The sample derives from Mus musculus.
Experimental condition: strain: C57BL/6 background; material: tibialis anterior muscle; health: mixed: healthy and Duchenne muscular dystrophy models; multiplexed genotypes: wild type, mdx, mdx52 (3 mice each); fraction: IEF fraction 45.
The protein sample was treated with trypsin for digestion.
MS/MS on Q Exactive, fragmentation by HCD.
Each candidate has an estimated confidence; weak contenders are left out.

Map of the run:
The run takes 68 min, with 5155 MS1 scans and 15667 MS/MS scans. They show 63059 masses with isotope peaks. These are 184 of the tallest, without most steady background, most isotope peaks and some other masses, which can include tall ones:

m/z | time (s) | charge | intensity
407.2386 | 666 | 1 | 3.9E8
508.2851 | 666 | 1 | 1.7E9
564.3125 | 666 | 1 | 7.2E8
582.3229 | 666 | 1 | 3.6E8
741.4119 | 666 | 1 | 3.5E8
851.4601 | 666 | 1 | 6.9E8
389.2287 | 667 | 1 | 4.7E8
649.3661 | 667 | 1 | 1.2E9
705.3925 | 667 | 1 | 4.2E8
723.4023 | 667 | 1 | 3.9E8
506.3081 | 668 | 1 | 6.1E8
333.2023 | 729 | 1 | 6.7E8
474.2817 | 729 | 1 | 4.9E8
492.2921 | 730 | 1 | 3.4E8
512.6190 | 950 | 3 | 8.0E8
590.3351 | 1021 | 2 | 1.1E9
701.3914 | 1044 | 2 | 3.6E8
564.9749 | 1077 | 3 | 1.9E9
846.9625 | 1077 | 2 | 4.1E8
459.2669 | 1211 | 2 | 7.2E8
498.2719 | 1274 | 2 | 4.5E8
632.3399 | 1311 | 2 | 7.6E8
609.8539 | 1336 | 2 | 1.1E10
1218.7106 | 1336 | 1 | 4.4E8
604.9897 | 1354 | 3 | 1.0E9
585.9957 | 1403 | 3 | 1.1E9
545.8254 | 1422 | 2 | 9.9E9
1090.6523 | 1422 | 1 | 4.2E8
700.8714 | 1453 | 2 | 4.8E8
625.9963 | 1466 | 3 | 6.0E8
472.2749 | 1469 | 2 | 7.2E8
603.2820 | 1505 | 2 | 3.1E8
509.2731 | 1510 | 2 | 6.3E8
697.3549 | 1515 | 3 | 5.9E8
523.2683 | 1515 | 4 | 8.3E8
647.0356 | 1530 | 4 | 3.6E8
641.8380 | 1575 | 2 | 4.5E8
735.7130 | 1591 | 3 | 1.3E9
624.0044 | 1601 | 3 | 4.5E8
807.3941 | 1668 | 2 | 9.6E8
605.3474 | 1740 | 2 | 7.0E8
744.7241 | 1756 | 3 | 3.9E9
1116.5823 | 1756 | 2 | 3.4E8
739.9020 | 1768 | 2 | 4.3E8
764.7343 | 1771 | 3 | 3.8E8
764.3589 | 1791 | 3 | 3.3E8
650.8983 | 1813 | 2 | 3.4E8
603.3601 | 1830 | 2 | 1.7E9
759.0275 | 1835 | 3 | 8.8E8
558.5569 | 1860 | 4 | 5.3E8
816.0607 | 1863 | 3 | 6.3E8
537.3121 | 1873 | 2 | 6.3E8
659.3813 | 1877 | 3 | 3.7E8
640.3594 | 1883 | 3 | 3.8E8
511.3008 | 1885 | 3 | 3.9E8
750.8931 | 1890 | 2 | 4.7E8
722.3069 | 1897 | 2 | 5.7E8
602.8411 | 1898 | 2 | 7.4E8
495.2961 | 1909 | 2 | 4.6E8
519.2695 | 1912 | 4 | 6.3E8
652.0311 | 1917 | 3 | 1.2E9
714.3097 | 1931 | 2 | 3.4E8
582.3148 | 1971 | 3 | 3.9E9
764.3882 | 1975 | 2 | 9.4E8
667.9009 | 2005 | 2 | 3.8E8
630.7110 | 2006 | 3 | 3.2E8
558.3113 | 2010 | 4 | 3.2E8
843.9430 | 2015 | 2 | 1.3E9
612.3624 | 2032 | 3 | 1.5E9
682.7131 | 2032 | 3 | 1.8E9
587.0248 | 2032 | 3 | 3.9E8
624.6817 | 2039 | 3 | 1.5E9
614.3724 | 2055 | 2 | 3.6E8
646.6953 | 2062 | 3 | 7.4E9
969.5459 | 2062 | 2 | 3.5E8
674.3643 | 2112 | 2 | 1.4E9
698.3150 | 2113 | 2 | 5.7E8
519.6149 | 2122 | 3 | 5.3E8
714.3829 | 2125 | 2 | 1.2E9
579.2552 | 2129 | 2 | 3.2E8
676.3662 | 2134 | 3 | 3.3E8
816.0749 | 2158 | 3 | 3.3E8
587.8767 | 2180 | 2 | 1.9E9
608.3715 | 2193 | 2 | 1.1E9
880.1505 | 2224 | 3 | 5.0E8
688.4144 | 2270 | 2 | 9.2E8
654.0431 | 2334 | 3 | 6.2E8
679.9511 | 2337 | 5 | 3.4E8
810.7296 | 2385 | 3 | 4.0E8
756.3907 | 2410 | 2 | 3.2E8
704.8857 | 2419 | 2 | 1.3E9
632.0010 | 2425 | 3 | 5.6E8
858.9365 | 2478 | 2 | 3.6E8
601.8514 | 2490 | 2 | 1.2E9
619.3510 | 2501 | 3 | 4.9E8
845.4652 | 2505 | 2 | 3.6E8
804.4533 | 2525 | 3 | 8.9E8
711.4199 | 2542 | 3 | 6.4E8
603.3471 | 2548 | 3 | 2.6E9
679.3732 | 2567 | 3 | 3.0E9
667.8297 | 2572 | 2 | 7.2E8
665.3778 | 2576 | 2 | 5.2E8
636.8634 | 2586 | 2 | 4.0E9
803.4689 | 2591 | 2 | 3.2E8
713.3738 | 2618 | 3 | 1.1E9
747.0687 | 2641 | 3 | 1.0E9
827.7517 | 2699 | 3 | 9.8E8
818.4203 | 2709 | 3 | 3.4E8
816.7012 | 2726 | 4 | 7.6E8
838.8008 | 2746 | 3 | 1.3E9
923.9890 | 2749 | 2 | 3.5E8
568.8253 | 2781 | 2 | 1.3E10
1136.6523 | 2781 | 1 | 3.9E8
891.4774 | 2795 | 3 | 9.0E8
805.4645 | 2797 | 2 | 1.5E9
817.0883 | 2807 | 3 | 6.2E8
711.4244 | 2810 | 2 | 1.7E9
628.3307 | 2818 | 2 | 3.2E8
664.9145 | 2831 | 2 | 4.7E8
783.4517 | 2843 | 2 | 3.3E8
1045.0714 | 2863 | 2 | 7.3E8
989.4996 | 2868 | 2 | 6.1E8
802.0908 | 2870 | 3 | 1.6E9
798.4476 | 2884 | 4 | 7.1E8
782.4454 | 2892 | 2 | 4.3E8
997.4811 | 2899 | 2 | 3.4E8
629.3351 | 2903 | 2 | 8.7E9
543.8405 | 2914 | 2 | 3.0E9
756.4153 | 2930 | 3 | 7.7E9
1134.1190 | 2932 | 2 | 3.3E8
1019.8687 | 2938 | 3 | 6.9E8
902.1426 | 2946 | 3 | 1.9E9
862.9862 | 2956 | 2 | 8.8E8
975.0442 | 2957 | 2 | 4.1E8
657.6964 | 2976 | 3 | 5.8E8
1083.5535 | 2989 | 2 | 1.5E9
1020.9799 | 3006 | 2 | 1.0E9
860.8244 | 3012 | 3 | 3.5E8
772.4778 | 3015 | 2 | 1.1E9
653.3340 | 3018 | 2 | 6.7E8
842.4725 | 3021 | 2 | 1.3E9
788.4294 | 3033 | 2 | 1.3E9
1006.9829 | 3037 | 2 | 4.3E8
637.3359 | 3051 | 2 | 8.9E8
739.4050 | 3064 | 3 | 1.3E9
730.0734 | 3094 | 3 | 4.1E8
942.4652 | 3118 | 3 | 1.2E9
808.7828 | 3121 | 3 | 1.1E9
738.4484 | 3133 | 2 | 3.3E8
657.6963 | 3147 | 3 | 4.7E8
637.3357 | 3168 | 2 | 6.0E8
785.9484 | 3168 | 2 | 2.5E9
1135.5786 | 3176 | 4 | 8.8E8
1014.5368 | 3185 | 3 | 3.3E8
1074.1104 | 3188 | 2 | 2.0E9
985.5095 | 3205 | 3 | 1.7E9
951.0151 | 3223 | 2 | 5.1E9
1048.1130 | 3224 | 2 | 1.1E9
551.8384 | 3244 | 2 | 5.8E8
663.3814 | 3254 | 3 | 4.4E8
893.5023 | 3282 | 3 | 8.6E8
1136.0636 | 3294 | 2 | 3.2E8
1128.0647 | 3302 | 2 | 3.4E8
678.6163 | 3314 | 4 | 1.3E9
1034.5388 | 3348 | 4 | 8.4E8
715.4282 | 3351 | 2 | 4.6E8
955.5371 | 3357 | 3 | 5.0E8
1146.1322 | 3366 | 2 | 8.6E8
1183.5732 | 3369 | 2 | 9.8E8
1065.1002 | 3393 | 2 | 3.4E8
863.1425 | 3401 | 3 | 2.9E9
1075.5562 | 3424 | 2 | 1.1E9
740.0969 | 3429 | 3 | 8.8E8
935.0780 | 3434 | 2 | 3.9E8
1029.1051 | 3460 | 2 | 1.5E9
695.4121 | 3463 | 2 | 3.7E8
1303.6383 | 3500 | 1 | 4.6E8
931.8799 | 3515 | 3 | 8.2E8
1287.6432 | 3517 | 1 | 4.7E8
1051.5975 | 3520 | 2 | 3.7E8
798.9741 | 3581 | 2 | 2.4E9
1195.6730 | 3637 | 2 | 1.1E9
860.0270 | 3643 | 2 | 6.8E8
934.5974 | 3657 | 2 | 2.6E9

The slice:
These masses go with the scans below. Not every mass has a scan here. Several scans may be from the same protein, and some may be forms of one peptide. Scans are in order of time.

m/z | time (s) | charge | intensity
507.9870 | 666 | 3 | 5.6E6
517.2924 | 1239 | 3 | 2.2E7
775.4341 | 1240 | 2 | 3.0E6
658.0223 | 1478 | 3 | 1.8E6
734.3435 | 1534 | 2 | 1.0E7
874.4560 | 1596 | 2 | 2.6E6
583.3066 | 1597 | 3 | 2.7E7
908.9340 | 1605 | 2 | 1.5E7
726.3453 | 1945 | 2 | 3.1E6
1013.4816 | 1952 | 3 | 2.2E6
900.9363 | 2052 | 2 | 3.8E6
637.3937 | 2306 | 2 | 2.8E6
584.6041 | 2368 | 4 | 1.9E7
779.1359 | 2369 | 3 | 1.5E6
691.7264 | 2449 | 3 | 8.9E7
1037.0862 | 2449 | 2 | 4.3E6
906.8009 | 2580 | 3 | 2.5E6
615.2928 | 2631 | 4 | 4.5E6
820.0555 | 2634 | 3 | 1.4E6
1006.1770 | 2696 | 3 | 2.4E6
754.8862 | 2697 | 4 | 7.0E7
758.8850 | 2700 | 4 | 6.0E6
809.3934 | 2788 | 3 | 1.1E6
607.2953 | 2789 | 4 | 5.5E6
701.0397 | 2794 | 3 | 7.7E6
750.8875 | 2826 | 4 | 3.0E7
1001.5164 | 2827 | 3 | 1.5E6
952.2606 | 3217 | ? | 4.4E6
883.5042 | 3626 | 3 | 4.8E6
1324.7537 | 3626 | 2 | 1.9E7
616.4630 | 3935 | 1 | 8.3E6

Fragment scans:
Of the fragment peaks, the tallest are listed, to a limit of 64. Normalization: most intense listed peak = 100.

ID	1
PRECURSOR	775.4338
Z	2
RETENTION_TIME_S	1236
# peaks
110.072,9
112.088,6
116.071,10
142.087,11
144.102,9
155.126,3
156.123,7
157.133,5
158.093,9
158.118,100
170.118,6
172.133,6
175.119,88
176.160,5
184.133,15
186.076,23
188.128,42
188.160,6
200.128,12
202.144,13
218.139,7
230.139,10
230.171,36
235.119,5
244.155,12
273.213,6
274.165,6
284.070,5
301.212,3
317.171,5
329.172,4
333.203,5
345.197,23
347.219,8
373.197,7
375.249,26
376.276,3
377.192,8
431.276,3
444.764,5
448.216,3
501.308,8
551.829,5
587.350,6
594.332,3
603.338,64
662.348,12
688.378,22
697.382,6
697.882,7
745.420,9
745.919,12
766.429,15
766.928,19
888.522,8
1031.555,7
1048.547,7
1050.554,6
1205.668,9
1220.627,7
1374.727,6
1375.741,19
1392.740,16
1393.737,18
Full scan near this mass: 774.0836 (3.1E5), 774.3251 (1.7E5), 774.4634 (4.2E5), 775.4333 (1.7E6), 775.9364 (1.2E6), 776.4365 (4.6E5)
Proposed peptide: [+229.1629]-DGK[+229.1629]ELTASDR (confidence 95%)
Fragment assignments:
112.088 → imm. R-NH3
158.093 → y1-NH3
175.119 → y1
230.171 → whole tag
345.197 → b1
448.216 → y4
501.308 → b5 2+
551.829 → b6 2+
587.350 → b7 2+
594.332 → y9-H2O 2+
603.338 → y9 2+
662.348 → y6
688.378 → b9 2+
766.429 → p-H2O 2+
766.928 → p-NH3 2+
888.522 → b4
1205.668 → y9
1375.741 → b9

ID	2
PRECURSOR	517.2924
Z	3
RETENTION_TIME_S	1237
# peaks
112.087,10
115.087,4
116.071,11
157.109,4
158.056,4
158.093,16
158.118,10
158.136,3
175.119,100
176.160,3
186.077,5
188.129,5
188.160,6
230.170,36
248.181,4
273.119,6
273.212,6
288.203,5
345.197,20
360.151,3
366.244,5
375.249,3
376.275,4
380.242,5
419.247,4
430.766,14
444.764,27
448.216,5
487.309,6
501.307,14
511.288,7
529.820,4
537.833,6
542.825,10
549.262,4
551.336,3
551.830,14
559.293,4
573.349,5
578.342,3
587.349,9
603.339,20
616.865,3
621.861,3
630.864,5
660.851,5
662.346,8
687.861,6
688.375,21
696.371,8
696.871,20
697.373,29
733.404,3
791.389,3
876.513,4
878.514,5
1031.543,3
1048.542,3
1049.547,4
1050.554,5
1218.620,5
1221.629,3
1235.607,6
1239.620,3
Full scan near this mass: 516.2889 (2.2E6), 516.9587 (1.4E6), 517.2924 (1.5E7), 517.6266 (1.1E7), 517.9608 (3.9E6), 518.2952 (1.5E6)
Same neutral mass as scan 1, at another charge and at about the same time. Shared peaks include scan 1's b5 2+, b6 2+, b7 2+, b9 2+, y1, y4, y6 and y9 2+.
Proposed peptide: [+229.1629]-DGK[+229.1629]ELTASDR (confidence 99%)
Fragment assignments:
112.087 → imm. R-NH3
157.109 → y1-H2O
158.093 → y1-NH3
175.119 → y1
230.170 → whole tag
273.119 → y2-NH3
345.197 → b1
360.151 → y3-NH3
380.242 → b3 2+
444.764 → b4 2+
448.216 → y4
487.309 → int(K[+229.1629]E)
501.307 → b5 2+
511.288 → p-H2O 3+
542.825 → b6-H2O 2+
549.262 → y5
551.830 → b6 2+
578.342 → b7-H2O 2+
587.349 → b7 2+
603.339 → y9 2+
621.861 → b8-H2O 2+
630.864 → b8 2+
662.346 → y6
688.375 → b9 2+
791.389 → y7

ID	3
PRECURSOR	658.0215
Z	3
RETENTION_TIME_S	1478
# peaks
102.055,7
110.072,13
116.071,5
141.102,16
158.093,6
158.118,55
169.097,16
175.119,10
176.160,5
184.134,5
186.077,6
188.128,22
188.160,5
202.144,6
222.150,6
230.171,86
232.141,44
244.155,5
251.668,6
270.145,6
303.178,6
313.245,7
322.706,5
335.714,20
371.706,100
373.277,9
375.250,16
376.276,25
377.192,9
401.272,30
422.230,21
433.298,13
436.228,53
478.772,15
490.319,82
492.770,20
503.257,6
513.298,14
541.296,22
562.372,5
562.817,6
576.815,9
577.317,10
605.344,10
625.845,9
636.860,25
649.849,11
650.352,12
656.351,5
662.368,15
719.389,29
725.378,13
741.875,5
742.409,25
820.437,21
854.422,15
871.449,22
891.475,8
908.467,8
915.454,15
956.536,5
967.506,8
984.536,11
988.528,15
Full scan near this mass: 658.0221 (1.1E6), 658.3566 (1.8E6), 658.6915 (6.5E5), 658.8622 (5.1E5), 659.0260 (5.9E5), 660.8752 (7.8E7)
Proposed peptide: [+229.1629]-GRSPDELPATGGDGGK[+229.1629] (confidence 99%)
Fragment assignments:
102.055 → imm. E
141.102 → int(PA-CO)
169.097 → int(PA)
222.150 → b2 2+
230.171 → whole tag
270.145 → int(PAT)
303.178 → y4 2+
371.706 → b5 2+
376.276 → y1
433.298 → y2
436.228 → b6 2+
490.319 → y3
492.770 → b7 2+
513.298 → b3-NH3
541.296 → b8 2+
576.815 → b9 2+
577.317 → b9 2+ iso1
605.344 → y4
662.368 → y5
719.389 → y6
725.378 → b5-NH3
741.875 → b13 2+
742.409 → b5
820.437 → y7
854.422 → b6-NH3
871.449 → b6
891.475 → y8
956.536 → a7
967.506 → b7-NH3
984.536 → b7
988.528 → y9

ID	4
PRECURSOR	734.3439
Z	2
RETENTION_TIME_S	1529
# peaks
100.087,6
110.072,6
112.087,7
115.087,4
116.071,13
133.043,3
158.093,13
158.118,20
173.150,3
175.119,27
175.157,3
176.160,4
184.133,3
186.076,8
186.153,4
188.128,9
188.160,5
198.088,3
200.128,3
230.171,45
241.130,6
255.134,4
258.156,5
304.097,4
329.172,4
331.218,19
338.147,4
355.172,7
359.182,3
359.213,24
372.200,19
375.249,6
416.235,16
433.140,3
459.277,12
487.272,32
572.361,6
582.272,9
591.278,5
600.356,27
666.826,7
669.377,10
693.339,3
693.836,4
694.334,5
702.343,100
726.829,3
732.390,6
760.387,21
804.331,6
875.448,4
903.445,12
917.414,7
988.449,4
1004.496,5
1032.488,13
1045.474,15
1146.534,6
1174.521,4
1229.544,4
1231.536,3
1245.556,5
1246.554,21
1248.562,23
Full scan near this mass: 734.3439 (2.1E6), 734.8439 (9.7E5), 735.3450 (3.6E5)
Proposed peptide: [+229.1629]-EGALC[+57.0215]E[+14.0157]ENM[+15.9949]R (confidence 85%) / none of these (confidence 15%)
Fragment assignments:
112.087 → imm. R-NH3
133.043 → imm. C(cam)
158.093 → y1-NH3
175.119 → y1
230.171 → whole tag
258.156 → y2-CH4SO
331.218 → a1
359.213 → b1
372.200 → y3-CH4SO
416.235 → b2
433.140 → int(C[+57.0215]E[+14.0157]E)
459.277 → a3
487.272 → b3
572.361 → a4
600.356 → b4
702.343 → p-CH4SO 2+
732.390 → a5
760.387 → b5
804.331 → y6-CH4SO
875.448 → a6
903.445 → b6
917.414 → y7-CH4SO
988.449 → y8-CH4SO
1004.496 → a7
1032.488 → b7
1045.474 → y9-CH4SO
1146.534 → b8

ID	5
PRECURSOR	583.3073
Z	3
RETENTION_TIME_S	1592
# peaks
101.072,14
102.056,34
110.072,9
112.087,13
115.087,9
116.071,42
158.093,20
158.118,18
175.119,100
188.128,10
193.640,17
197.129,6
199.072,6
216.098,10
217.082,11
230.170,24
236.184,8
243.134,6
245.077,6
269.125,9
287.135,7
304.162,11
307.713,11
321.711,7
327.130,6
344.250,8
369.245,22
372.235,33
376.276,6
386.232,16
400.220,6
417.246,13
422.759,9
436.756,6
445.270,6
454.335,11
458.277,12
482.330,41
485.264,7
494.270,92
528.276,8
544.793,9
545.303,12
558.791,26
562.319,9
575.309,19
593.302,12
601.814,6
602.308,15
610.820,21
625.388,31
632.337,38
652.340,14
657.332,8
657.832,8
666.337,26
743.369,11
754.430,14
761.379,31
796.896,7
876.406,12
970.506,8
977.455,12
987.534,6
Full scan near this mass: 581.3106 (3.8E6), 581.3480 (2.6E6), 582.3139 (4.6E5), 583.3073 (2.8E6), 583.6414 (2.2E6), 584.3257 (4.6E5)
Proposed peptide: [+229.1629]-RLE[+14.0157]ETDESQLER (confidence 85%) / none of these (confidence 15%)
Fragment assignments:
101.072 → imm. Q
102.056 → imm. E
112.087 → imm. R-NH3
158.093 → y1-NH3
175.119 → y1
193.640 → b1 2+
199.072 → int(TD-H2O)
216.098 → int(SQ)
217.082 → int(TD)
230.170 → whole tag
243.134 → int(LE)
245.077 → int(DE)
287.135 → y2-NH3
304.162 → y2
321.711 → b3 2+
386.232 → b4 2+
400.220 → y3-NH3
417.246 → y3
436.756 → b5 2+
482.330 → b2-NH3
485.264 → b6-H2O 2+
494.270 → b6 2+
528.276 → y4-NH3
545.303 → y4
558.791 → b7 2+
593.302 → b8-H2O 2+
602.308 → b8 2+
625.388 → b3-NH3
632.337 → y5
657.332 → b9-H2O 2+
657.832 → b9-H2O 2+ iso1
666.337 → b9 2+
743.369 → y6-H2O
754.430 → b4-NH3
761.379 → y6
876.406 → y7
970.506 → b6-NH3
977.455 → y8
987.534 → b6

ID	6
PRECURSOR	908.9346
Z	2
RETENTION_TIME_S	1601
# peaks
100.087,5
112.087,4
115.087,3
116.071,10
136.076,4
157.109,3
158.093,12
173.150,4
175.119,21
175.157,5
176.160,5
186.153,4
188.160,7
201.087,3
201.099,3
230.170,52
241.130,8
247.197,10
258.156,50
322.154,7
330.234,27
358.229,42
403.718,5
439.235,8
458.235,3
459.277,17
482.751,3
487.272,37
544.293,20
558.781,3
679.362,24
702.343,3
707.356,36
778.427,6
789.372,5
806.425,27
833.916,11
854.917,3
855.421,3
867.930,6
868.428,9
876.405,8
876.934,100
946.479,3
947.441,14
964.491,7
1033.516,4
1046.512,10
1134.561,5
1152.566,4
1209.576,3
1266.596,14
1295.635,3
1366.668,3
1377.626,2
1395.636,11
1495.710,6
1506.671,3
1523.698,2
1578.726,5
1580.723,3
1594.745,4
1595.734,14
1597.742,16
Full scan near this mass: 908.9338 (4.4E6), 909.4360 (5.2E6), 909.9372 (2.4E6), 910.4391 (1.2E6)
Proposed peptide: [+229.1629]-QEGYVASSTE[+14.0157]AEM[+15.9949]R (confidence 90%)
Fragment assignments:
112.087 → imm. R-NH3
136.076 → imm. Y
157.109 → y1-H2O
158.093 → y1-NH3
175.119 → y1
230.170 → whole tag
258.156 → y2-CH4SO
322.154 → y2
330.234 → a1
358.229 → b1
458.235 → y4-CH4SO
459.277 → a2
487.272 → b2
544.293 → b3
679.362 → a4
702.343 → y6-CH4SO
707.356 → b4
778.427 → a5
789.372 → y7-CH4SO
806.425 → b5
876.405 → y8-CH4SO
876.934 → p-CH4SO 2+
946.479 → b7-H2O
947.441 → y9-CH4SO
964.491 → b7
1033.516 → b8-H2O
1046.512 → y10-CH4SO
1134.561 → b9-H2O
1152.566 → b9
1209.576 → y11-CH4SO
1266.596 → y12-CH4SO
1295.635 → b10
1366.668 → b11
1395.636 → y13-CH4SO
1495.710 → b12

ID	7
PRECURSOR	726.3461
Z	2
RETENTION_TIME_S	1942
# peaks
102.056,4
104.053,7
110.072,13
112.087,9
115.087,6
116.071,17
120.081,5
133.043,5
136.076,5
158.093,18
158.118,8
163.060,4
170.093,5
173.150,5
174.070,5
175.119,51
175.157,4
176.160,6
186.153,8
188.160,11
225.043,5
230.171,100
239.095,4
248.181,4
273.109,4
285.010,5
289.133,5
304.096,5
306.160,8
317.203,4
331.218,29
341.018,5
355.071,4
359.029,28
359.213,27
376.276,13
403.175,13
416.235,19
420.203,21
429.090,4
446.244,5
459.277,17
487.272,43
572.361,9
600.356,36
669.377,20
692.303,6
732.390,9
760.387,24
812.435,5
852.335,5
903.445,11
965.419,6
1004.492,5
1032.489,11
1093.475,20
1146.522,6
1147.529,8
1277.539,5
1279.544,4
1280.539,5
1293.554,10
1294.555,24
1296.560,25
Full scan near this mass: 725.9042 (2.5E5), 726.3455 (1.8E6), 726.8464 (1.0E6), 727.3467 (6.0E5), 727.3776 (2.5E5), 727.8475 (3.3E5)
Relative to scan 4, this peptide measures about 16.00 Da lighter. The peaks in common include scan 4's b2, b3, b4, b5, b6, b7, b8 and y1.
Proposed peptide: [+229.1629]-EGALC[+57.0215]E[+14.0157]ENMR (confidence 85%) / [+229.1629]-EGALC[+57.0215]EE[+14.0157]NMR (confidence 5%)
Positional isomers that this scan does not fully resolve.
Fragment assignments (best match):
102.056 → imm. E
104.053 → imm. M
112.087 → imm. R-NH3
133.043 → imm. C(cam)
158.093 → y1-NH3
175.119 → y1
230.171 → whole tag
273.109 → int(E[+14.0157]E)
289.133 → y2-NH3
304.096 → int(C[+57.0215]E[+14.0157])
306.160 → y2
331.218 → a1
359.213 → b1
403.175 → y3-NH3
416.235 → b2
420.203 → y3
459.277 → a3
487.272 → b3
572.361 → a4
600.356 → b4
692.303 → y5
732.390 → a5
760.387 → b5
852.335 → y6
903.445 → b6
965.419 → y7
1004.492 → a7
1032.489 → b7
1093.475 → y9
1146.522 → b8
1147.529 → b8 iso1

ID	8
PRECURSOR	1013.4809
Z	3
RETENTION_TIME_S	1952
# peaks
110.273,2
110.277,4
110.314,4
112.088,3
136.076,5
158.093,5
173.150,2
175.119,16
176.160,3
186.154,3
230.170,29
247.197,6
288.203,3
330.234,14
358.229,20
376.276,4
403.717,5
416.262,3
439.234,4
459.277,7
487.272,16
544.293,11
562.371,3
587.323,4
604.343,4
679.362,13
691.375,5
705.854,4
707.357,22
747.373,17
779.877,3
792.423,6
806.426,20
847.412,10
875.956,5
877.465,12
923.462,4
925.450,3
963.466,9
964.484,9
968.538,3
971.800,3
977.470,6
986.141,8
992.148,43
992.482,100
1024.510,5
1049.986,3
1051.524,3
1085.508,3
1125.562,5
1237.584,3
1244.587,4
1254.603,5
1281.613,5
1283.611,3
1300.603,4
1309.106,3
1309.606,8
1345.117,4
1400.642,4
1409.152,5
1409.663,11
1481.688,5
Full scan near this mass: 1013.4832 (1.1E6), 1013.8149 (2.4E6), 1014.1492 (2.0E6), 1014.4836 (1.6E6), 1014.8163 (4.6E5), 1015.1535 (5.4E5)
Relative to scan 6, this peptide measures about 1221.57 Da heavier. The peaks in common include that scan's b1, b2, b3, b4, b5 and y1.
Proposed peptide: [+229.1629]-QEGYVASSTEAEM[+15.9949]RETTMTSSTQIR (confidence 99%)
Fragment assignments:
112.088 → imm. R-NH3
136.076 → imm. Y
158.093 → y1-NH3
175.119 → y1
230.170 → whole tag
288.203 → y2
330.234 → a1
358.229 → b1
416.262 → y3
459.277 → a2
487.272 → b2
544.293 → b3
604.343 → y5
679.362 → a4
691.375 → y6
705.854 → y12 2+
707.357 → b4
792.423 → y7
806.426 → b5
877.465 → b6
923.462 → y8
992.148 → p-CH4SO 3+
992.482 → p-CH4SO 3+ iso1
1024.510 → y9
1051.524 → b8
1125.562 → y10
1237.584 → y11-NH3
1254.603 → y11
1281.613 → b10
1481.688 → b12

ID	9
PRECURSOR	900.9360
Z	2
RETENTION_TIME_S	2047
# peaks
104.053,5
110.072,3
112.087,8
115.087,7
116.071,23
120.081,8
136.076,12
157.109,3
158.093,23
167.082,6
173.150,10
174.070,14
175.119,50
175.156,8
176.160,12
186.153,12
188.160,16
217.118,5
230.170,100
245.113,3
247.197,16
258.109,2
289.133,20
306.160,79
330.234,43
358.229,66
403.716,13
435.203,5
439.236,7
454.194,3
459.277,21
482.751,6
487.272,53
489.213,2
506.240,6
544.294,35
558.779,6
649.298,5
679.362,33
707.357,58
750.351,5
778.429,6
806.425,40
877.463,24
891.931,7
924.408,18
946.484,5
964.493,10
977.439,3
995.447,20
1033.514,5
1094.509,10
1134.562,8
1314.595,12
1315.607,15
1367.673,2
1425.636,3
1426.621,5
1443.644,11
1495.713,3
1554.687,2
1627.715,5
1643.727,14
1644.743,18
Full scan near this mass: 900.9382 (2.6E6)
Against scan 6, the neutral mass is about 16.00 Da lighter. Recurring here: scan 6's b1, b2, b3, b4, b5, b7, b12 and y1. Shifted by that mass: scan 6's y2 to 306.160.
Proposed peptide: [+229.1629]-QEGYVASSTE[+14.0157]AEMR (confidence 90%)
Fragment assignments:
104.053 → imm. M
112.087 → imm. R-NH3
136.076 → imm. Y
157.109 → y1-H2O
158.093 → y1-NH3
175.119 → y1
217.118 → int(TE[+14.0157]-CO)
230.170 → whole tag
245.113 → int(TE[+14.0157])
289.133 → y2-NH3
306.160 → y2
330.234 → a1
358.229 → b1
435.203 → y3
454.194 → y8-NH3 2+
459.277 → a2
487.272 → b2
489.213 → y4-NH3
506.240 → y4
544.294 → b3
649.298 → y5
679.362 → a4
707.357 → b4
750.351 → y6
778.429 → a5
806.425 → b5
877.463 → b6
891.931 → p-H2O 2+
924.408 → y8
946.484 → b7-H2O
964.493 → b7
977.439 → y9-H2O
995.447 → y9
1033.514 → b8-H2O
1094.509 → y10
1134.562 → b9-H2O
1314.595 → y12
1315.607 → y12 iso1
1425.636 → y13-H2O
1426.621 → y13-NH3
1443.644 → y13
1495.713 → b12

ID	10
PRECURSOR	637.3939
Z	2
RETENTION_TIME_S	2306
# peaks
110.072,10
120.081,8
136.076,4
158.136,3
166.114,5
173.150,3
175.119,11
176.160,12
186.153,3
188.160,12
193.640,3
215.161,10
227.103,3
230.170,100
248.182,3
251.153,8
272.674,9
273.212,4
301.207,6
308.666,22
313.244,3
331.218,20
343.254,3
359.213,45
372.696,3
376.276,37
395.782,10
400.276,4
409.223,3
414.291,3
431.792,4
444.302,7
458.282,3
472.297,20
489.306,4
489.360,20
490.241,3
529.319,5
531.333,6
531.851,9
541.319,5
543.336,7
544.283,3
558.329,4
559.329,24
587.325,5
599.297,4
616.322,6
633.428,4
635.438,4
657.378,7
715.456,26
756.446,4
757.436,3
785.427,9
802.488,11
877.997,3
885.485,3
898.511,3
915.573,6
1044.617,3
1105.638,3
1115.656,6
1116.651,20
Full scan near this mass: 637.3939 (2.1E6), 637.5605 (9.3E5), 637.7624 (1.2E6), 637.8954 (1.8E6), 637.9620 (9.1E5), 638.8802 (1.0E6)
Proposed peptide: [+229.1629]-ELSPELK[+229.1629] (confidence 95%)
Fragment assignments:
230.170 → whole tag
331.218 → a1
359.213 → b1
376.276 → y1
444.302 → a2
472.297 → b2
489.360 → y2
531.333 → a3
541.319 → b3-H2O
559.329 → b3
715.456 → y4
785.427 → b5
802.488 → y5
898.511 → b6
915.573 → y6

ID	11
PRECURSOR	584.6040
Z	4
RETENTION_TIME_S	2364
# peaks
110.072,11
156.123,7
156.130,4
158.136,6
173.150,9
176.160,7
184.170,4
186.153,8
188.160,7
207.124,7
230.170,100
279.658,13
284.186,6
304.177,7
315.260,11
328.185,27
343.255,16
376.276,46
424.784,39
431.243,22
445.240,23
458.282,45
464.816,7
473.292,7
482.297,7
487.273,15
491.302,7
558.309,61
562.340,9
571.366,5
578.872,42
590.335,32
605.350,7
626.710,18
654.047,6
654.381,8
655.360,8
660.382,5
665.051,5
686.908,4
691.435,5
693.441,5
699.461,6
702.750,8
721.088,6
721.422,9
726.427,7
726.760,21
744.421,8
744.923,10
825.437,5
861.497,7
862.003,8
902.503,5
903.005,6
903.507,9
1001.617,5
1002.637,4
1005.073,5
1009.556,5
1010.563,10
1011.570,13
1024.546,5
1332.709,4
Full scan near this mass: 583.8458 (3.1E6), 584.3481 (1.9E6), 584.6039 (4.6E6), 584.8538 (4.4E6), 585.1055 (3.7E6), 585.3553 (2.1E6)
Proposed peptide: [+229.1629]-LDIK[+229.1629]LDSEDK[+229.1629]DK[+229.1629] (confidence 99%)
Fragment assignments:
230.170 → whole tag
315.260 → a1
343.255 → b1
376.276 → y1
424.784 → y3 2+
458.282 → b2
464.816 → b4 2+
473.292 → y2-H2O
482.297 → y4 2+
491.302 → y2
571.366 → b3
578.872 → b6 2+
590.335 → y6 2+
626.710 → y10 3+
654.047 → b11 3+
654.381 → b11 3+ iso1
665.051 → y11 3+
686.908 → b8 2+
699.461 → int(DIK[+229.1629]L)
744.421 → b9 2+
744.923 → b9 2+ iso1

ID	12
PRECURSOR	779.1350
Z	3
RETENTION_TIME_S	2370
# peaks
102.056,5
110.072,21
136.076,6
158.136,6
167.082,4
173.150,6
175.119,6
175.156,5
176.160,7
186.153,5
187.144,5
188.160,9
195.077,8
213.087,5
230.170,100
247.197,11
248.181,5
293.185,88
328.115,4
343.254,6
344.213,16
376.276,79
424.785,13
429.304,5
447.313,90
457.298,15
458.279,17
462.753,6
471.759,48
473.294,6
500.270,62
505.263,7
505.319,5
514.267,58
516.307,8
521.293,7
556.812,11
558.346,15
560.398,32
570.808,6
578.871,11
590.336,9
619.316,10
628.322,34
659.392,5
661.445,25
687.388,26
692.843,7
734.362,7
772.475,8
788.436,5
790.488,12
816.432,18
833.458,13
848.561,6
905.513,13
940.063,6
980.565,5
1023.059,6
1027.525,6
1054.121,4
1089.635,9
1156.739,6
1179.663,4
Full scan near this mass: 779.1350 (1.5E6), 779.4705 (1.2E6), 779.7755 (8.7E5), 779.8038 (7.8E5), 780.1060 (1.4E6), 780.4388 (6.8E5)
The same neutral mass as scan 11, at another charge and at about the same time. The peaks in common include that scan's b1, b2, b6 2+, y1, y3 2+ and y6 2+.
Proposed peptide: [+229.1629]-LDIK[+229.1629]LDSEDK[+229.1629]DK[+229.1629] (confidence 90%)
Fragment assignments:
102.056 → imm. E
230.170 → whole tag
343.254 → b1
376.276 → y1
424.785 → y3 2+
458.279 → b2
473.294 → y2-H2O
578.871 → b6 2+
590.336 → y6 2+
848.561 → y3
980.565 → b11 2+
1156.739 → b6
1179.663 → y6

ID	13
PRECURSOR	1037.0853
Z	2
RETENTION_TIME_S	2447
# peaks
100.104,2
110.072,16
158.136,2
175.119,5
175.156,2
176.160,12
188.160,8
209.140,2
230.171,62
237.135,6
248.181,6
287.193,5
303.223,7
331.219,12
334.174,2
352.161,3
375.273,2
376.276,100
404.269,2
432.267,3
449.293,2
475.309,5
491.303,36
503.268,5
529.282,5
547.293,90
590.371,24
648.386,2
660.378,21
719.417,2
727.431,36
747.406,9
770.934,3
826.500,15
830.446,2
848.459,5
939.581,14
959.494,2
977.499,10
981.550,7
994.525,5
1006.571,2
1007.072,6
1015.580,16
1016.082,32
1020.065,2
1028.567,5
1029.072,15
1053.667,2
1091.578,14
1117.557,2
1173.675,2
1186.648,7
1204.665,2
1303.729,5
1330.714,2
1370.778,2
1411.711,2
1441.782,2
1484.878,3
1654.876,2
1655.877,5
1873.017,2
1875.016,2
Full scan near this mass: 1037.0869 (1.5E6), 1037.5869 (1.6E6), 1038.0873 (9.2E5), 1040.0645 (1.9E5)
Proposed peptide: [+229.1629]-TTDISTERLVHVDK[+229.1629] as its M+1 isotope (confidence 90%)
Fragment assignments:
110.072 → imm. H
209.140 → int(VH-CO)
230.171 → whole tag
237.135 → int(VH)
303.223 → a1
331.219 → b1
352.161 → int(HVD)
376.276 → y1
404.269 → a2
432.267 → b2
491.303 → y2
529.282 → b3-H2O
547.293 → b3
590.371 → y3
660.378 → b4
719.417 → a5
727.431 → y4
747.406 → b5
826.500 → y5
830.446 → b6-H2O
848.459 → b6
939.581 → y6
959.494 → b7-H2O
977.499 → b7

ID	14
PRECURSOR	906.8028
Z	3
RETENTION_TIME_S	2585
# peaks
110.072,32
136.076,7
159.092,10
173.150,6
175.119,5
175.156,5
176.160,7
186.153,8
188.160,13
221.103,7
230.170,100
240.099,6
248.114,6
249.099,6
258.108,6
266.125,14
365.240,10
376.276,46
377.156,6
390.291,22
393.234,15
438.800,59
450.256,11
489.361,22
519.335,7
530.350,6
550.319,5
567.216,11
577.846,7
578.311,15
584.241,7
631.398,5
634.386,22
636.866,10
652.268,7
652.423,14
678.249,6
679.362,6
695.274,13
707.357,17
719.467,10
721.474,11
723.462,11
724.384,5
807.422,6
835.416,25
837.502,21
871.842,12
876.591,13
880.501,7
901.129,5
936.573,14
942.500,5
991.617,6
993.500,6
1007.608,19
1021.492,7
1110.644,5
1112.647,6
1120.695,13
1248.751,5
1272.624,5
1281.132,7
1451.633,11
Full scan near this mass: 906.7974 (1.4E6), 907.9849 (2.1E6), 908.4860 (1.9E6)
Proposed peptide: [+229.1629]-YGQEQWEEGDLYDK[+229.1629]E[+14.0157]K[+229.1629] (confidence 90%)
Fragment assignments:
136.076 → imm. Y
159.092 → imm. W
230.170 → whole tag
365.240 → a1
376.276 → y1
393.234 → b1
438.800 → y3 2+
450.256 → b2
519.335 → y2
550.319 → a3
577.846 → y5 2+
578.311 → b3
634.386 → y6 2+
679.362 → a4
707.357 → b4
807.422 → a5
835.416 → b5
876.591 → y3
901.129 → p-NH3 3+
942.500 → y11 2+
991.617 → y4
993.500 → a6
1021.492 → b6
1451.633 → b10

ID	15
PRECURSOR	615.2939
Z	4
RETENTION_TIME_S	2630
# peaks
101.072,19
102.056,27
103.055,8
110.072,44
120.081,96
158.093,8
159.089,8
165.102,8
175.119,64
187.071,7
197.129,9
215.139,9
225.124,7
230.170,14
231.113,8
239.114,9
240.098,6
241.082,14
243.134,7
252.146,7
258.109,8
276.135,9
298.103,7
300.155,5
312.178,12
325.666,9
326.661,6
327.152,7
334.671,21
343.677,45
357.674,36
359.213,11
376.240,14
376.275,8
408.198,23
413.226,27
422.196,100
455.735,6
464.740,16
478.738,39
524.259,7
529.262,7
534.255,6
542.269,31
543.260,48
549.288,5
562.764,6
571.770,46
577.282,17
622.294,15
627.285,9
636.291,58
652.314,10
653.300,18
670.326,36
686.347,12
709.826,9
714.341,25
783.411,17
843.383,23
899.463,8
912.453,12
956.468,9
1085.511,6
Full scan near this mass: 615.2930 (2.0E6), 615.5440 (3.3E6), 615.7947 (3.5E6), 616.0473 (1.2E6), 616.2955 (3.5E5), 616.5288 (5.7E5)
Proposed peptide: [+229.1629]-EW[+31.9898]HELEGEFQELQETHR (confidence 90%)
Fragment assignments:
101.072 → imm. Q
102.056 → imm. E
110.072 → imm. H
120.081 → imm. F
158.093 → y1-NH3
175.119 → y1
187.071 → int(EG)
215.139 → int(EL-CO)
225.124 → int(EL-H2O)
230.170 → whole tag
239.114 → int(TH)
240.098 → int(QE-H2O)
243.134 → int(EL)
258.109 → int(QE)
276.135 → int(FQ)
300.155 → int(LEG)
312.178 → y2
326.661 → y5-H2O 2+
327.152 → y5-NH3 2+
357.674 → b3 2+
359.213 → b1
413.226 → y3
422.196 → b4 2+
478.738 → b5 2+
524.259 → y4-H2O
534.255 → b6-H2O 2+
542.269 → y4
543.260 → b6 2+
549.288 → a2
562.764 → b7-H2O 2+
571.770 → b7 2+
577.282 → b2
627.285 → b8-H2O 2+
636.291 → b8 2+
652.314 → y5-H2O
653.300 → y5-NH3
670.326 → y5
686.347 → a3
709.826 → b9 2+
714.341 → b3
783.411 → y6
843.383 → b4
912.453 → y7
956.468 → b5
1085.511 → b6

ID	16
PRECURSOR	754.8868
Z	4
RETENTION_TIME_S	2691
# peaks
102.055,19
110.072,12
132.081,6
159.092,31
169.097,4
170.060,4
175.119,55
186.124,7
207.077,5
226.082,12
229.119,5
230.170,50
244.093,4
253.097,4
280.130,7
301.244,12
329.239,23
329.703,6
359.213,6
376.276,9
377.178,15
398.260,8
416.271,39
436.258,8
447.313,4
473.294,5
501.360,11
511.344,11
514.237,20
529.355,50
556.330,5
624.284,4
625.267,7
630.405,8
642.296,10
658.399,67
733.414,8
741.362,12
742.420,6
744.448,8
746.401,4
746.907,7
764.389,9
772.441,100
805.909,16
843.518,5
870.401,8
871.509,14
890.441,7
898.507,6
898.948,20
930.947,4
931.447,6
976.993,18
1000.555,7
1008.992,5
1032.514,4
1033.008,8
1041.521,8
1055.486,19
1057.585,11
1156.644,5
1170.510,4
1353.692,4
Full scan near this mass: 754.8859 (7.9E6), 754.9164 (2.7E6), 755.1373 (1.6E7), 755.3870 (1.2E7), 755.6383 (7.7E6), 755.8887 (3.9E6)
Proposed peptide: [+229.1629]-VSLENVEGVWM[+15.9949]K[+229.1629]DGQEVQHSDR (confidence 98%)
Fragment assignments:
102.055 → imm. E
110.072 → imm. H
159.092 → imm. W
175.119 → y1
226.082 → int(EN-H2O)
229.119 → int(VE)
230.170 → whole tag
244.093 → int(EN)
301.244 → a1
329.239 → b1
377.178 → y3
398.260 → b2-H2O
416.271 → b2
473.294 → int(K[+229.1629]D)
501.360 → a3
511.344 → b3-H2O
514.237 → y4
529.355 → b3
624.284 → y5-H2O
625.267 → y5-NH3
630.405 → a4
642.296 → y5
658.399 → b4
741.362 → y6
744.448 → a5
764.389 → y11 2+
772.441 → b5
843.518 → a6
870.401 → y7
871.509 → b6
898.948 → y13-CH4SO 2+
930.947 → y13 2+
931.447 → y13 2+ iso1
976.993 → y15-CH4SO 2+
1000.555 → b7
1008.992 → y15 2+
1055.486 → y9
1156.644 → b9
1170.510 → y10

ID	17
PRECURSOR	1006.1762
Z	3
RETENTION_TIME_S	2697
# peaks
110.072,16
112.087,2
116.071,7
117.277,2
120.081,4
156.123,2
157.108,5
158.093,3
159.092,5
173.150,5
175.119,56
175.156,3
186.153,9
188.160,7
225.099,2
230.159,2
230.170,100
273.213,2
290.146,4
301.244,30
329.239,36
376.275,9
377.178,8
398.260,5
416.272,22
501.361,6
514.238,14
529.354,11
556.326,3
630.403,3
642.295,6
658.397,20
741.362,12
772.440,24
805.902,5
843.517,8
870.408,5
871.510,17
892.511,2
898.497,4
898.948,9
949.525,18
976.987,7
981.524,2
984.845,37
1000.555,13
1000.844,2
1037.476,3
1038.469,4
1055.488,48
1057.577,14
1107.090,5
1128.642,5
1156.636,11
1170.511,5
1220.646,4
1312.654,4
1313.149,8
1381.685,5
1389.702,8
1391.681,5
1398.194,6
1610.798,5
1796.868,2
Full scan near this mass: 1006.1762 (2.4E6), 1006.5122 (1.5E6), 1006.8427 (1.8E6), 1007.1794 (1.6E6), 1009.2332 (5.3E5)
Same neutral mass as scan 16, in a different charge state and at about the same time. The peaks in common include scan 16's y1, y3, y4, y5, y6, y7, y9 and y10.
Proposed peptide: [+229.1629]-VSLENVEGVWM[+15.9949]K[+229.1629]DGQEVQHSDR (confidence 98%)
Fragment assignments:
110.072 → imm. H
112.087 → imm. R-NH3
157.108 → y1-H2O
158.093 → y1-NH3
159.092 → imm. W
175.119 → y1
225.099 → int(HS)
230.170 → whole tag
290.146 → y2
301.244 → a1
329.239 → b1
377.178 → y3
398.260 → b2-H2O
416.272 → b2
501.361 → a3
514.238 → y4
529.354 → b3
630.403 → a4
642.295 → y5
658.397 → b4
741.362 → y6
772.440 → b5
843.517 → a6
870.408 → y7
871.510 → b6
981.524 → b13 2+
984.845 → p-CH4SO 3+
1000.555 → b7
1037.476 → y9-H2O
1038.469 → y9-NH3
1055.488 → y9
1057.577 → b8
1128.642 → a9
1156.636 → b9
1170.511 → y10

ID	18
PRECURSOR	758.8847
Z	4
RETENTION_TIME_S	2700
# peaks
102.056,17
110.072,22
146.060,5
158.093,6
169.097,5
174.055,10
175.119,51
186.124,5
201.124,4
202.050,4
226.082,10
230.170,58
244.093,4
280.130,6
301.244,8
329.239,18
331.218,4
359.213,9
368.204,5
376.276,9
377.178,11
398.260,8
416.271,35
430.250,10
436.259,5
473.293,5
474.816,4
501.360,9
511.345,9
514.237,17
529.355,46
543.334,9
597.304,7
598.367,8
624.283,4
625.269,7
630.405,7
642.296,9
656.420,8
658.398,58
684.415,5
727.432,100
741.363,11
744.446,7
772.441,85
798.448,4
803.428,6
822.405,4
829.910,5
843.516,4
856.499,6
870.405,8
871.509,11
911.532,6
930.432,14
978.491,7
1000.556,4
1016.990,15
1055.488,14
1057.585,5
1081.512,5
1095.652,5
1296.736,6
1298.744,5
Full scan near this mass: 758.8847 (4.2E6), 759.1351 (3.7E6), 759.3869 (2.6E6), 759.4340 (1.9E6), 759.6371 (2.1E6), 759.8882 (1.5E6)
Against scan 16, this peptide measures about 15.99 Da heavier. Recurring here: scan 16's b7, y1, y3, y4, y5, y6, y7 and y9. Shifted by that mass, divided by the ion's charge: that scan's y15 2+ to 1016.990.
Proposed peptide: [+229.1629]-VSLENVEGVW[+31.9898]MK[+229.1629]DGQEVQHSDR (confidence 80%) / [+229.1629]-VSLENVEGVWM[+31.9898]K[+229.1629]DGQEVQHSDR (confidence 5%) / none of these (confidence 15%)
Positional isomers that this scan does not fully resolve.
Fragment assignments (best match):
102.056 → imm. E
110.072 → imm. H
158.093 → y1-NH3
175.119 → y1
201.124 → int(SL)
226.082 → int(EN-H2O)
230.170 → whole tag
244.093 → int(EN)
301.244 → a1
329.239 → b1
377.178 → y3
398.260 → b2-H2O
416.271 → b2
473.293 → int(K[+229.1629]D)
501.360 → a3
511.345 → b3-H2O
514.237 → y4
529.355 → b3
624.283 → y5-H2O
625.269 → y5-NH3
630.405 → a4
642.296 → y5
658.398 → b4
741.363 → y6
744.446 → a5
772.441 → b5
822.405 → int(W[+31.9898]MK[+229.1629]D)
829.910 → y12 2+
843.516 → a6
870.405 → y7
871.509 → b6
930.432 → y13-NH3 2+
1000.556 → b7
1016.990 → y15 2+
1055.488 → y9
1081.512 → y16 2+

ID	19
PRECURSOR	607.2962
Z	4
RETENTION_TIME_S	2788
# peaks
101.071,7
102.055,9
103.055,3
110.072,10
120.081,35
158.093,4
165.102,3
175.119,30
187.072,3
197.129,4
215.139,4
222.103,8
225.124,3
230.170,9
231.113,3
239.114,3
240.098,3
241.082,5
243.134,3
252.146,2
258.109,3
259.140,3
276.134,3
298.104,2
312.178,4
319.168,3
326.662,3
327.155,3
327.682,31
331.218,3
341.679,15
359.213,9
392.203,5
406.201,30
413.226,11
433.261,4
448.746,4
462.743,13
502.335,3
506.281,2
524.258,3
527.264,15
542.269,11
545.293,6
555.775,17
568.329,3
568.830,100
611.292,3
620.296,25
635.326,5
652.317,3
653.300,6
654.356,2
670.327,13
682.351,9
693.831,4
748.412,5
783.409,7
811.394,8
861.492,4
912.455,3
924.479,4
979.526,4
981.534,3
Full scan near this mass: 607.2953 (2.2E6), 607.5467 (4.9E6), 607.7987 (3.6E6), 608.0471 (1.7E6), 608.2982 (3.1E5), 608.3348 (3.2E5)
Against scan 15, this peptide measures about 31.99 Da lighter. Shared peaks include that scan's b1, y1, y2, y3, y4, y5, y6 and y7. Shifted by that mass, divided by the ion's charge: scan 15's b2 to 545.293, b3 to 682.351, b3 2+ to 341.679, b4 to 811.394, b4 2+ to 406.201.
Proposed peptide: [+229.1629]-EWHELEGEFQELQETHR (confidence 99%)
Fragment assignments:
101.071 → imm. Q
102.055 → imm. E
110.072 → imm. H
120.081 → imm. F
158.093 → y1-NH3
175.119 → y1
187.072 → int(EG)
215.139 → int(EL-CO)
225.124 → int(EL-H2O)
230.170 → whole tag
239.114 → int(TH)
240.098 → int(QE-H2O)
243.134 → int(EL)
258.109 → int(QE)
276.134 → int(FQ)
312.178 → y2
326.662 → y5-H2O 2+
327.155 → y5-NH3 2+
331.218 → a1
341.679 → b3 2+
359.213 → b1
406.201 → b4 2+
413.226 → y3
462.743 → b5 2+
524.258 → y4-H2O
527.264 → b6 2+
542.269 → y4
545.293 → b2
555.775 → b7 2+
611.292 → b8-H2O 2+
620.296 → b8 2+
652.317 → y5-H2O
653.300 → y5-NH3
654.356 → a3
670.327 → y5
682.351 → b3
693.831 → b9 2+
783.409 → y6
811.394 → b4
912.455 → y7
924.479 → b5

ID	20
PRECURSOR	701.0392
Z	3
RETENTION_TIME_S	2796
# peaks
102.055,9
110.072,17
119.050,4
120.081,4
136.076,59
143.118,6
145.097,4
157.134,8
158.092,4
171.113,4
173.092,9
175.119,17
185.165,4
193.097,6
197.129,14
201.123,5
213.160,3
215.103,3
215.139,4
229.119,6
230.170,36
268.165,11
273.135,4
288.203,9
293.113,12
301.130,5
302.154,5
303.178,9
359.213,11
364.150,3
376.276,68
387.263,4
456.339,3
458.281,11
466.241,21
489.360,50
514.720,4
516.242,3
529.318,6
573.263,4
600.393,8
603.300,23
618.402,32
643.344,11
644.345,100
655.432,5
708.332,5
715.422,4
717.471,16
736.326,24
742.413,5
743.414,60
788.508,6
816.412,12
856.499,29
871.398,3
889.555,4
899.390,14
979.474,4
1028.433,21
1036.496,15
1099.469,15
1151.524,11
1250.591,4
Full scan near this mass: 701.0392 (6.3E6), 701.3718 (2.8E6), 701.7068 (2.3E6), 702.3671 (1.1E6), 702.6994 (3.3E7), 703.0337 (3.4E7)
Proposed peptide: RTEEGYYEAITAVELK[+229.1629] (confidence 99%)
Fragment assignments:
102.055 → imm. E
136.076 → imm. Y
230.170 → whole tag
364.150 → int(YEA)
376.276 → y1
489.360 → y2
514.720 → b8 2+
516.242 → b4
573.263 → b5
600.393 → y3-H2O
618.402 → y3
708.332 → a6
717.471 → y4
736.326 → b6
788.508 → y5
871.398 → a7
889.555 → y6
899.390 → b7
1028.433 → b8
1099.469 → b9

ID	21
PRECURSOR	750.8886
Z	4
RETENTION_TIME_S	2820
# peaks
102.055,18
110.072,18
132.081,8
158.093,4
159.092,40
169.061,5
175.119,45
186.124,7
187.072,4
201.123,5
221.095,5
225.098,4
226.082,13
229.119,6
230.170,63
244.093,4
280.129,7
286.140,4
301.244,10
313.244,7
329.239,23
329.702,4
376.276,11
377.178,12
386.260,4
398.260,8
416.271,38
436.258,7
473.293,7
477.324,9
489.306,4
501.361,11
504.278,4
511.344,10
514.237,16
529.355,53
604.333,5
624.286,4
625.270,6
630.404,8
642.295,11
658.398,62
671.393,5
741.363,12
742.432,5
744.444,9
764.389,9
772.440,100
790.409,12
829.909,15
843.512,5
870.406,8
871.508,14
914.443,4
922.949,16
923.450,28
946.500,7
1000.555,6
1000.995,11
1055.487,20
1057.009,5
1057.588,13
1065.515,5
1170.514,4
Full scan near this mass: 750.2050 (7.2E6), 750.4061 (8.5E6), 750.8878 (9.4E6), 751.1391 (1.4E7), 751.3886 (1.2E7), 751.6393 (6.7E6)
Relative to scan 17, the neutral mass is about 15.98 Da lighter. The peaks in common include that scan's y1, y3, y4, y5, y6, y7, y9 and y10.
Proposed peptide: [+229.1629]-VSLENVEGVWMK[+229.1629]DGQEVQHSDR (confidence 99%)
Fragment assignments:
102.055 → imm. E
110.072 → imm. H
158.093 → y1-NH3
159.092 → imm. W
169.061 → int(EG-H2O)
175.119 → y1
187.072 → int(EG)
201.123 → int(SL)
225.098 → int(HS)
226.082 → int(EN-H2O)
229.119 → int(VE)
230.170 → whole tag
244.093 → int(EN)
286.140 → int(VEG)
301.244 → a1
329.239 → b1
377.178 → y3
398.260 → b2-H2O
416.271 → b2
473.293 → int(K[+229.1629]D)
489.306 → int(MK[+229.1629])
501.361 → a3
511.344 → b3-H2O
514.237 → y4
529.355 → b3
604.333 → int(MK[+229.1629]D)
624.286 → y5-H2O
625.270 → y5-NH3
630.404 → a4
642.295 → y5
658.398 → b4
741.363 → y6
744.444 → a5
764.389 → y11 2+
772.440 → b5
790.409 → int(WMK[+229.1629]D)
829.909 → y12 2+
843.512 → a6
870.406 → y7
871.508 → b6
914.443 → y13-NH3 2+
922.949 → y13 2+
923.450 → y13 2+ iso1
1000.555 → b7
1000.995 → y15 2+
1055.487 → y9
1057.009 → y16-NH3 2+
1065.515 → y16 2+
1170.514 → y10

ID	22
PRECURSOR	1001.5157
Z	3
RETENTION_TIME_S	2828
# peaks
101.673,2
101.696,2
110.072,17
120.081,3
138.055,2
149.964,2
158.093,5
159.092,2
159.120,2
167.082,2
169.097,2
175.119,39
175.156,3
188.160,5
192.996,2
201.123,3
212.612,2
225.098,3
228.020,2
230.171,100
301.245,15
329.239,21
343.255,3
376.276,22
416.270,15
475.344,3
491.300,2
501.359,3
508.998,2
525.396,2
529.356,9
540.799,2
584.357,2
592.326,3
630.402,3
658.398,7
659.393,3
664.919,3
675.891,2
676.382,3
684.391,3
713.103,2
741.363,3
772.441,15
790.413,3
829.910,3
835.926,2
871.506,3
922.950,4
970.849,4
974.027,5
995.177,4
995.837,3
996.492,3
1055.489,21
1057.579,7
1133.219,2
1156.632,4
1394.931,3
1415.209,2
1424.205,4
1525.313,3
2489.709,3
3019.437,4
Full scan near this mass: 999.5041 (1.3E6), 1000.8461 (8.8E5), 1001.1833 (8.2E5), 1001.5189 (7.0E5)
Proposed peptide: [+229.1629]-VSLENVEGVWMK[+229.1629]DGQEVQHSDR as its M+2 isotope (confidence 99%)
Fragment assignments:
110.072 → imm. H
158.093 → y1-NH3
159.092 → imm. W
175.119 → y1
201.123 → int(SL)
225.098 → int(HS)
230.171 → whole tag
301.245 → a1
329.239 → b1
416.270 → b2
501.359 → a3
529.356 → b3
630.402 → a4
658.398 → b4
741.363 → y6
772.441 → b5
790.413 → int(WMK[+229.1629]D)
829.910 → y12 2+
871.506 → b6
922.950 → y13 2+
995.177 → p-NH3 3+
1055.489 → y9
1057.579 → b8
1156.632 → b9

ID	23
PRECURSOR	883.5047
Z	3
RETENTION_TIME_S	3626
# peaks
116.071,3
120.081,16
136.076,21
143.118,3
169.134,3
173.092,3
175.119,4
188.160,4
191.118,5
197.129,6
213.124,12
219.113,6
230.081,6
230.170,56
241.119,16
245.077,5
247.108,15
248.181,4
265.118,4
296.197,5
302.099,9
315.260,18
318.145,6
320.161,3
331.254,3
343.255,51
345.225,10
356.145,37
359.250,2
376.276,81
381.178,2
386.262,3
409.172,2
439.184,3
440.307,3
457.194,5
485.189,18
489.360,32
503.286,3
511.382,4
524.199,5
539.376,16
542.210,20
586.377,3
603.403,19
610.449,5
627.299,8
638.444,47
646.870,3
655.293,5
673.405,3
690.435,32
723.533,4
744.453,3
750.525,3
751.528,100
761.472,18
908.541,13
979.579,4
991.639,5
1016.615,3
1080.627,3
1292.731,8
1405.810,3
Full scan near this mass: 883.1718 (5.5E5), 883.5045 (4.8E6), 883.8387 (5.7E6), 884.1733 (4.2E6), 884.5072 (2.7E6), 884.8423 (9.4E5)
Proposed peptide: [+229.1629]-IPVVLPE[+14.0157]DEGIYTAFASNIK[+229.1629] (confidence 85%) / none of these (confidence 15%)
Fragment assignments:
120.081 → imm. F
136.076 → imm. Y
169.134 → int(PV-CO)
173.092 → int(TA)
191.118 → int(AF-CO)
197.129 → int(PV)
213.124 → int(PE[+14.0157]-CO)
219.113 → int(AF)
230.170 → whole tag
241.119 → int(PE[+14.0157])
245.077 → int(DE)
247.108 → int(YT-H2O)
265.118 → int(YT)
296.197 → int(PVV)
302.099 → int(DEG)
315.260 → a1
320.161 → int(TAF)
343.255 → b1
356.145 → int(PE[+14.0157]D)
359.250 → y1-NH3
376.276 → y1
440.307 → b2
485.189 → int(PE[+14.0157]DE)
489.360 → y2
511.382 → a3
539.376 → b3
542.210 → int(PE[+14.0157]DEG)
586.377 → y3-NH3
603.403 → y3
610.449 → a4
638.444 → b4
655.293 → int(PE[+14.0157]DEGI)
673.405 → y4-NH3
690.435 → y4
723.533 → a5
744.453 → y5-NH3
751.528 → b5
761.472 → y5
908.541 → y6
979.579 → y7
991.639 → b7
1080.627 → y8
1292.731 → b10
1405.810 → b11

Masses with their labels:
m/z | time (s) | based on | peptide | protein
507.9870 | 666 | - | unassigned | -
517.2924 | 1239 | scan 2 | [+229.1629]-DGK[+229.1629]ELTASDR | Ttn
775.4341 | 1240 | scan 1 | [+229.1629]-DGK[+229.1629]ELTASDR | Ttn
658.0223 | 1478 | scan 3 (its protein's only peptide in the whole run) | [+229.1629]-GRSPDELPATGGDGGK[+229.1629] | Diaph1 (rests on one peptide)
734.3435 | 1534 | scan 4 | [+229.1629]-EGALC[+57.0215]E[+14.0157]ENM[+15.9949]R | Eef2
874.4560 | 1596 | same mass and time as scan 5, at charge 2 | [+229.1629]-RLE[+14.0157]ETDESQLER | Ttn
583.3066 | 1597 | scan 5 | [+229.1629]-RLE[+14.0157]ETDESQLER | Ttn
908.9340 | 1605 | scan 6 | [+229.1629]-QEGYVASSTE[+14.0157]AEM[+15.9949]R | Ttn
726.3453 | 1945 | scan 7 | [+229.1629]-EGALC[+57.0215]E[+14.0157]ENMR (site uncertain) | Eef2
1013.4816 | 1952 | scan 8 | [+229.1629]-QEGYVASSTEAEM[+15.9949]RETTMTSSTQIR | Ttn
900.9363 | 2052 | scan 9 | [+229.1629]-QEGYVASSTE[+14.0157]AEMR | Ttn
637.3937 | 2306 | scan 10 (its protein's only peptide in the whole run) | [+229.1629]-ELSPELK[+229.1629] | Lcn2 (rests on one peptide)
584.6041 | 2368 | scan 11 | [+229.1629]-LDIK[+229.1629]LDSEDK[+229.1629]DK[+229.1629] | Eef2
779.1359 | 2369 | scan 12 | [+229.1629]-LDIK[+229.1629]LDSEDK[+229.1629]DK[+229.1629] | Eef2
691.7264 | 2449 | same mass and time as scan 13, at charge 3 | [+229.1629]-TTDISTERLVHVDK[+229.1629] as its M+1 isotope | Ttn
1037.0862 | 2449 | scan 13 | [+229.1629]-TTDISTERLVHVDK[+229.1629] as its M+1 isotope | Ttn
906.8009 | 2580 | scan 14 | [+229.1629]-YGQEQWEEGDLYDK[+229.1629]E[+14.0157]K[+229.1629] | Ttn
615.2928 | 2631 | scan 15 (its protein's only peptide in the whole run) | [+229.1629]-EW[+31.9898]HELEGEFQELQETHR | Tmem120b (rests on one peptide)
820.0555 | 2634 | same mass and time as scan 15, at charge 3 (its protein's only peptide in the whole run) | [+229.1629]-EW[+31.9898]HELEGEFQELQETHR | Tmem120b (rests on one peptide)
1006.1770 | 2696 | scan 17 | [+229.1629]-VSLENVEGVWM[+15.9949]K[+229.1629]DGQEVQHSDR | Ttn
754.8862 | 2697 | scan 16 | [+229.1629]-VSLENVEGVWM[+15.9949]K[+229.1629]DGQEVQHSDR | Ttn
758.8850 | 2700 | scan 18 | [+229.1629]-VSLENVEGVW[+31.9898]MK[+229.1629]DGQEVQHSDR (site uncertain) | Ttn
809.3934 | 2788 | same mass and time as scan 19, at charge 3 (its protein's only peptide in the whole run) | [+229.1629]-EWHELEGEFQELQETHR | Tmem120b (rests on one peptide)
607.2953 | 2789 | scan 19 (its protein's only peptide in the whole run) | [+229.1629]-EWHELEGEFQELQETHR | Tmem120b (rests on one peptide)
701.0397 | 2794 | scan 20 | RTEEGYYEAITAVELK[+229.1629] | Ttn
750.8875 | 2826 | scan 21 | [+229.1629]-VSLENVEGVWMK[+229.1629]DGQEVQHSDR | Ttn
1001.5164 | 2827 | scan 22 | [+229.1629]-VSLENVEGVWMK[+229.1629]DGQEVQHSDR as its M+2 isotope | Ttn
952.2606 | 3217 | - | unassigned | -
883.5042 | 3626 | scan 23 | [+229.1629]-IPVVLPE[+14.0157]DEGIYTAFASNIK[+229.1629] | Ttn
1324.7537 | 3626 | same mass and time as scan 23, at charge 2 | [+229.1629]-IPVVLPE[+14.0157]DEGIYTAFASNIK[+229.1629] | Ttn
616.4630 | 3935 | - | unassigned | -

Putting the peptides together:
- Scans 1, 2, 5, 6, 8, 9, 13, 14, 16, 17, 18, 20, 21, 22 and 23: 9 peptides of Titin (Ttn, A2ASS6). These scans cover residues 346-370, 795-808, 1353-1372, 1448-1459, 1690-1705, 2010-2025, 2385-2406 and 5037-5046 of its 35213 residues.
- Scans 4, 7, 11 and 12: 2 peptides of Elongation factor 2 (Eef2, P58252). These scans cover residues 319-330 and 689-698 of its 858 residues.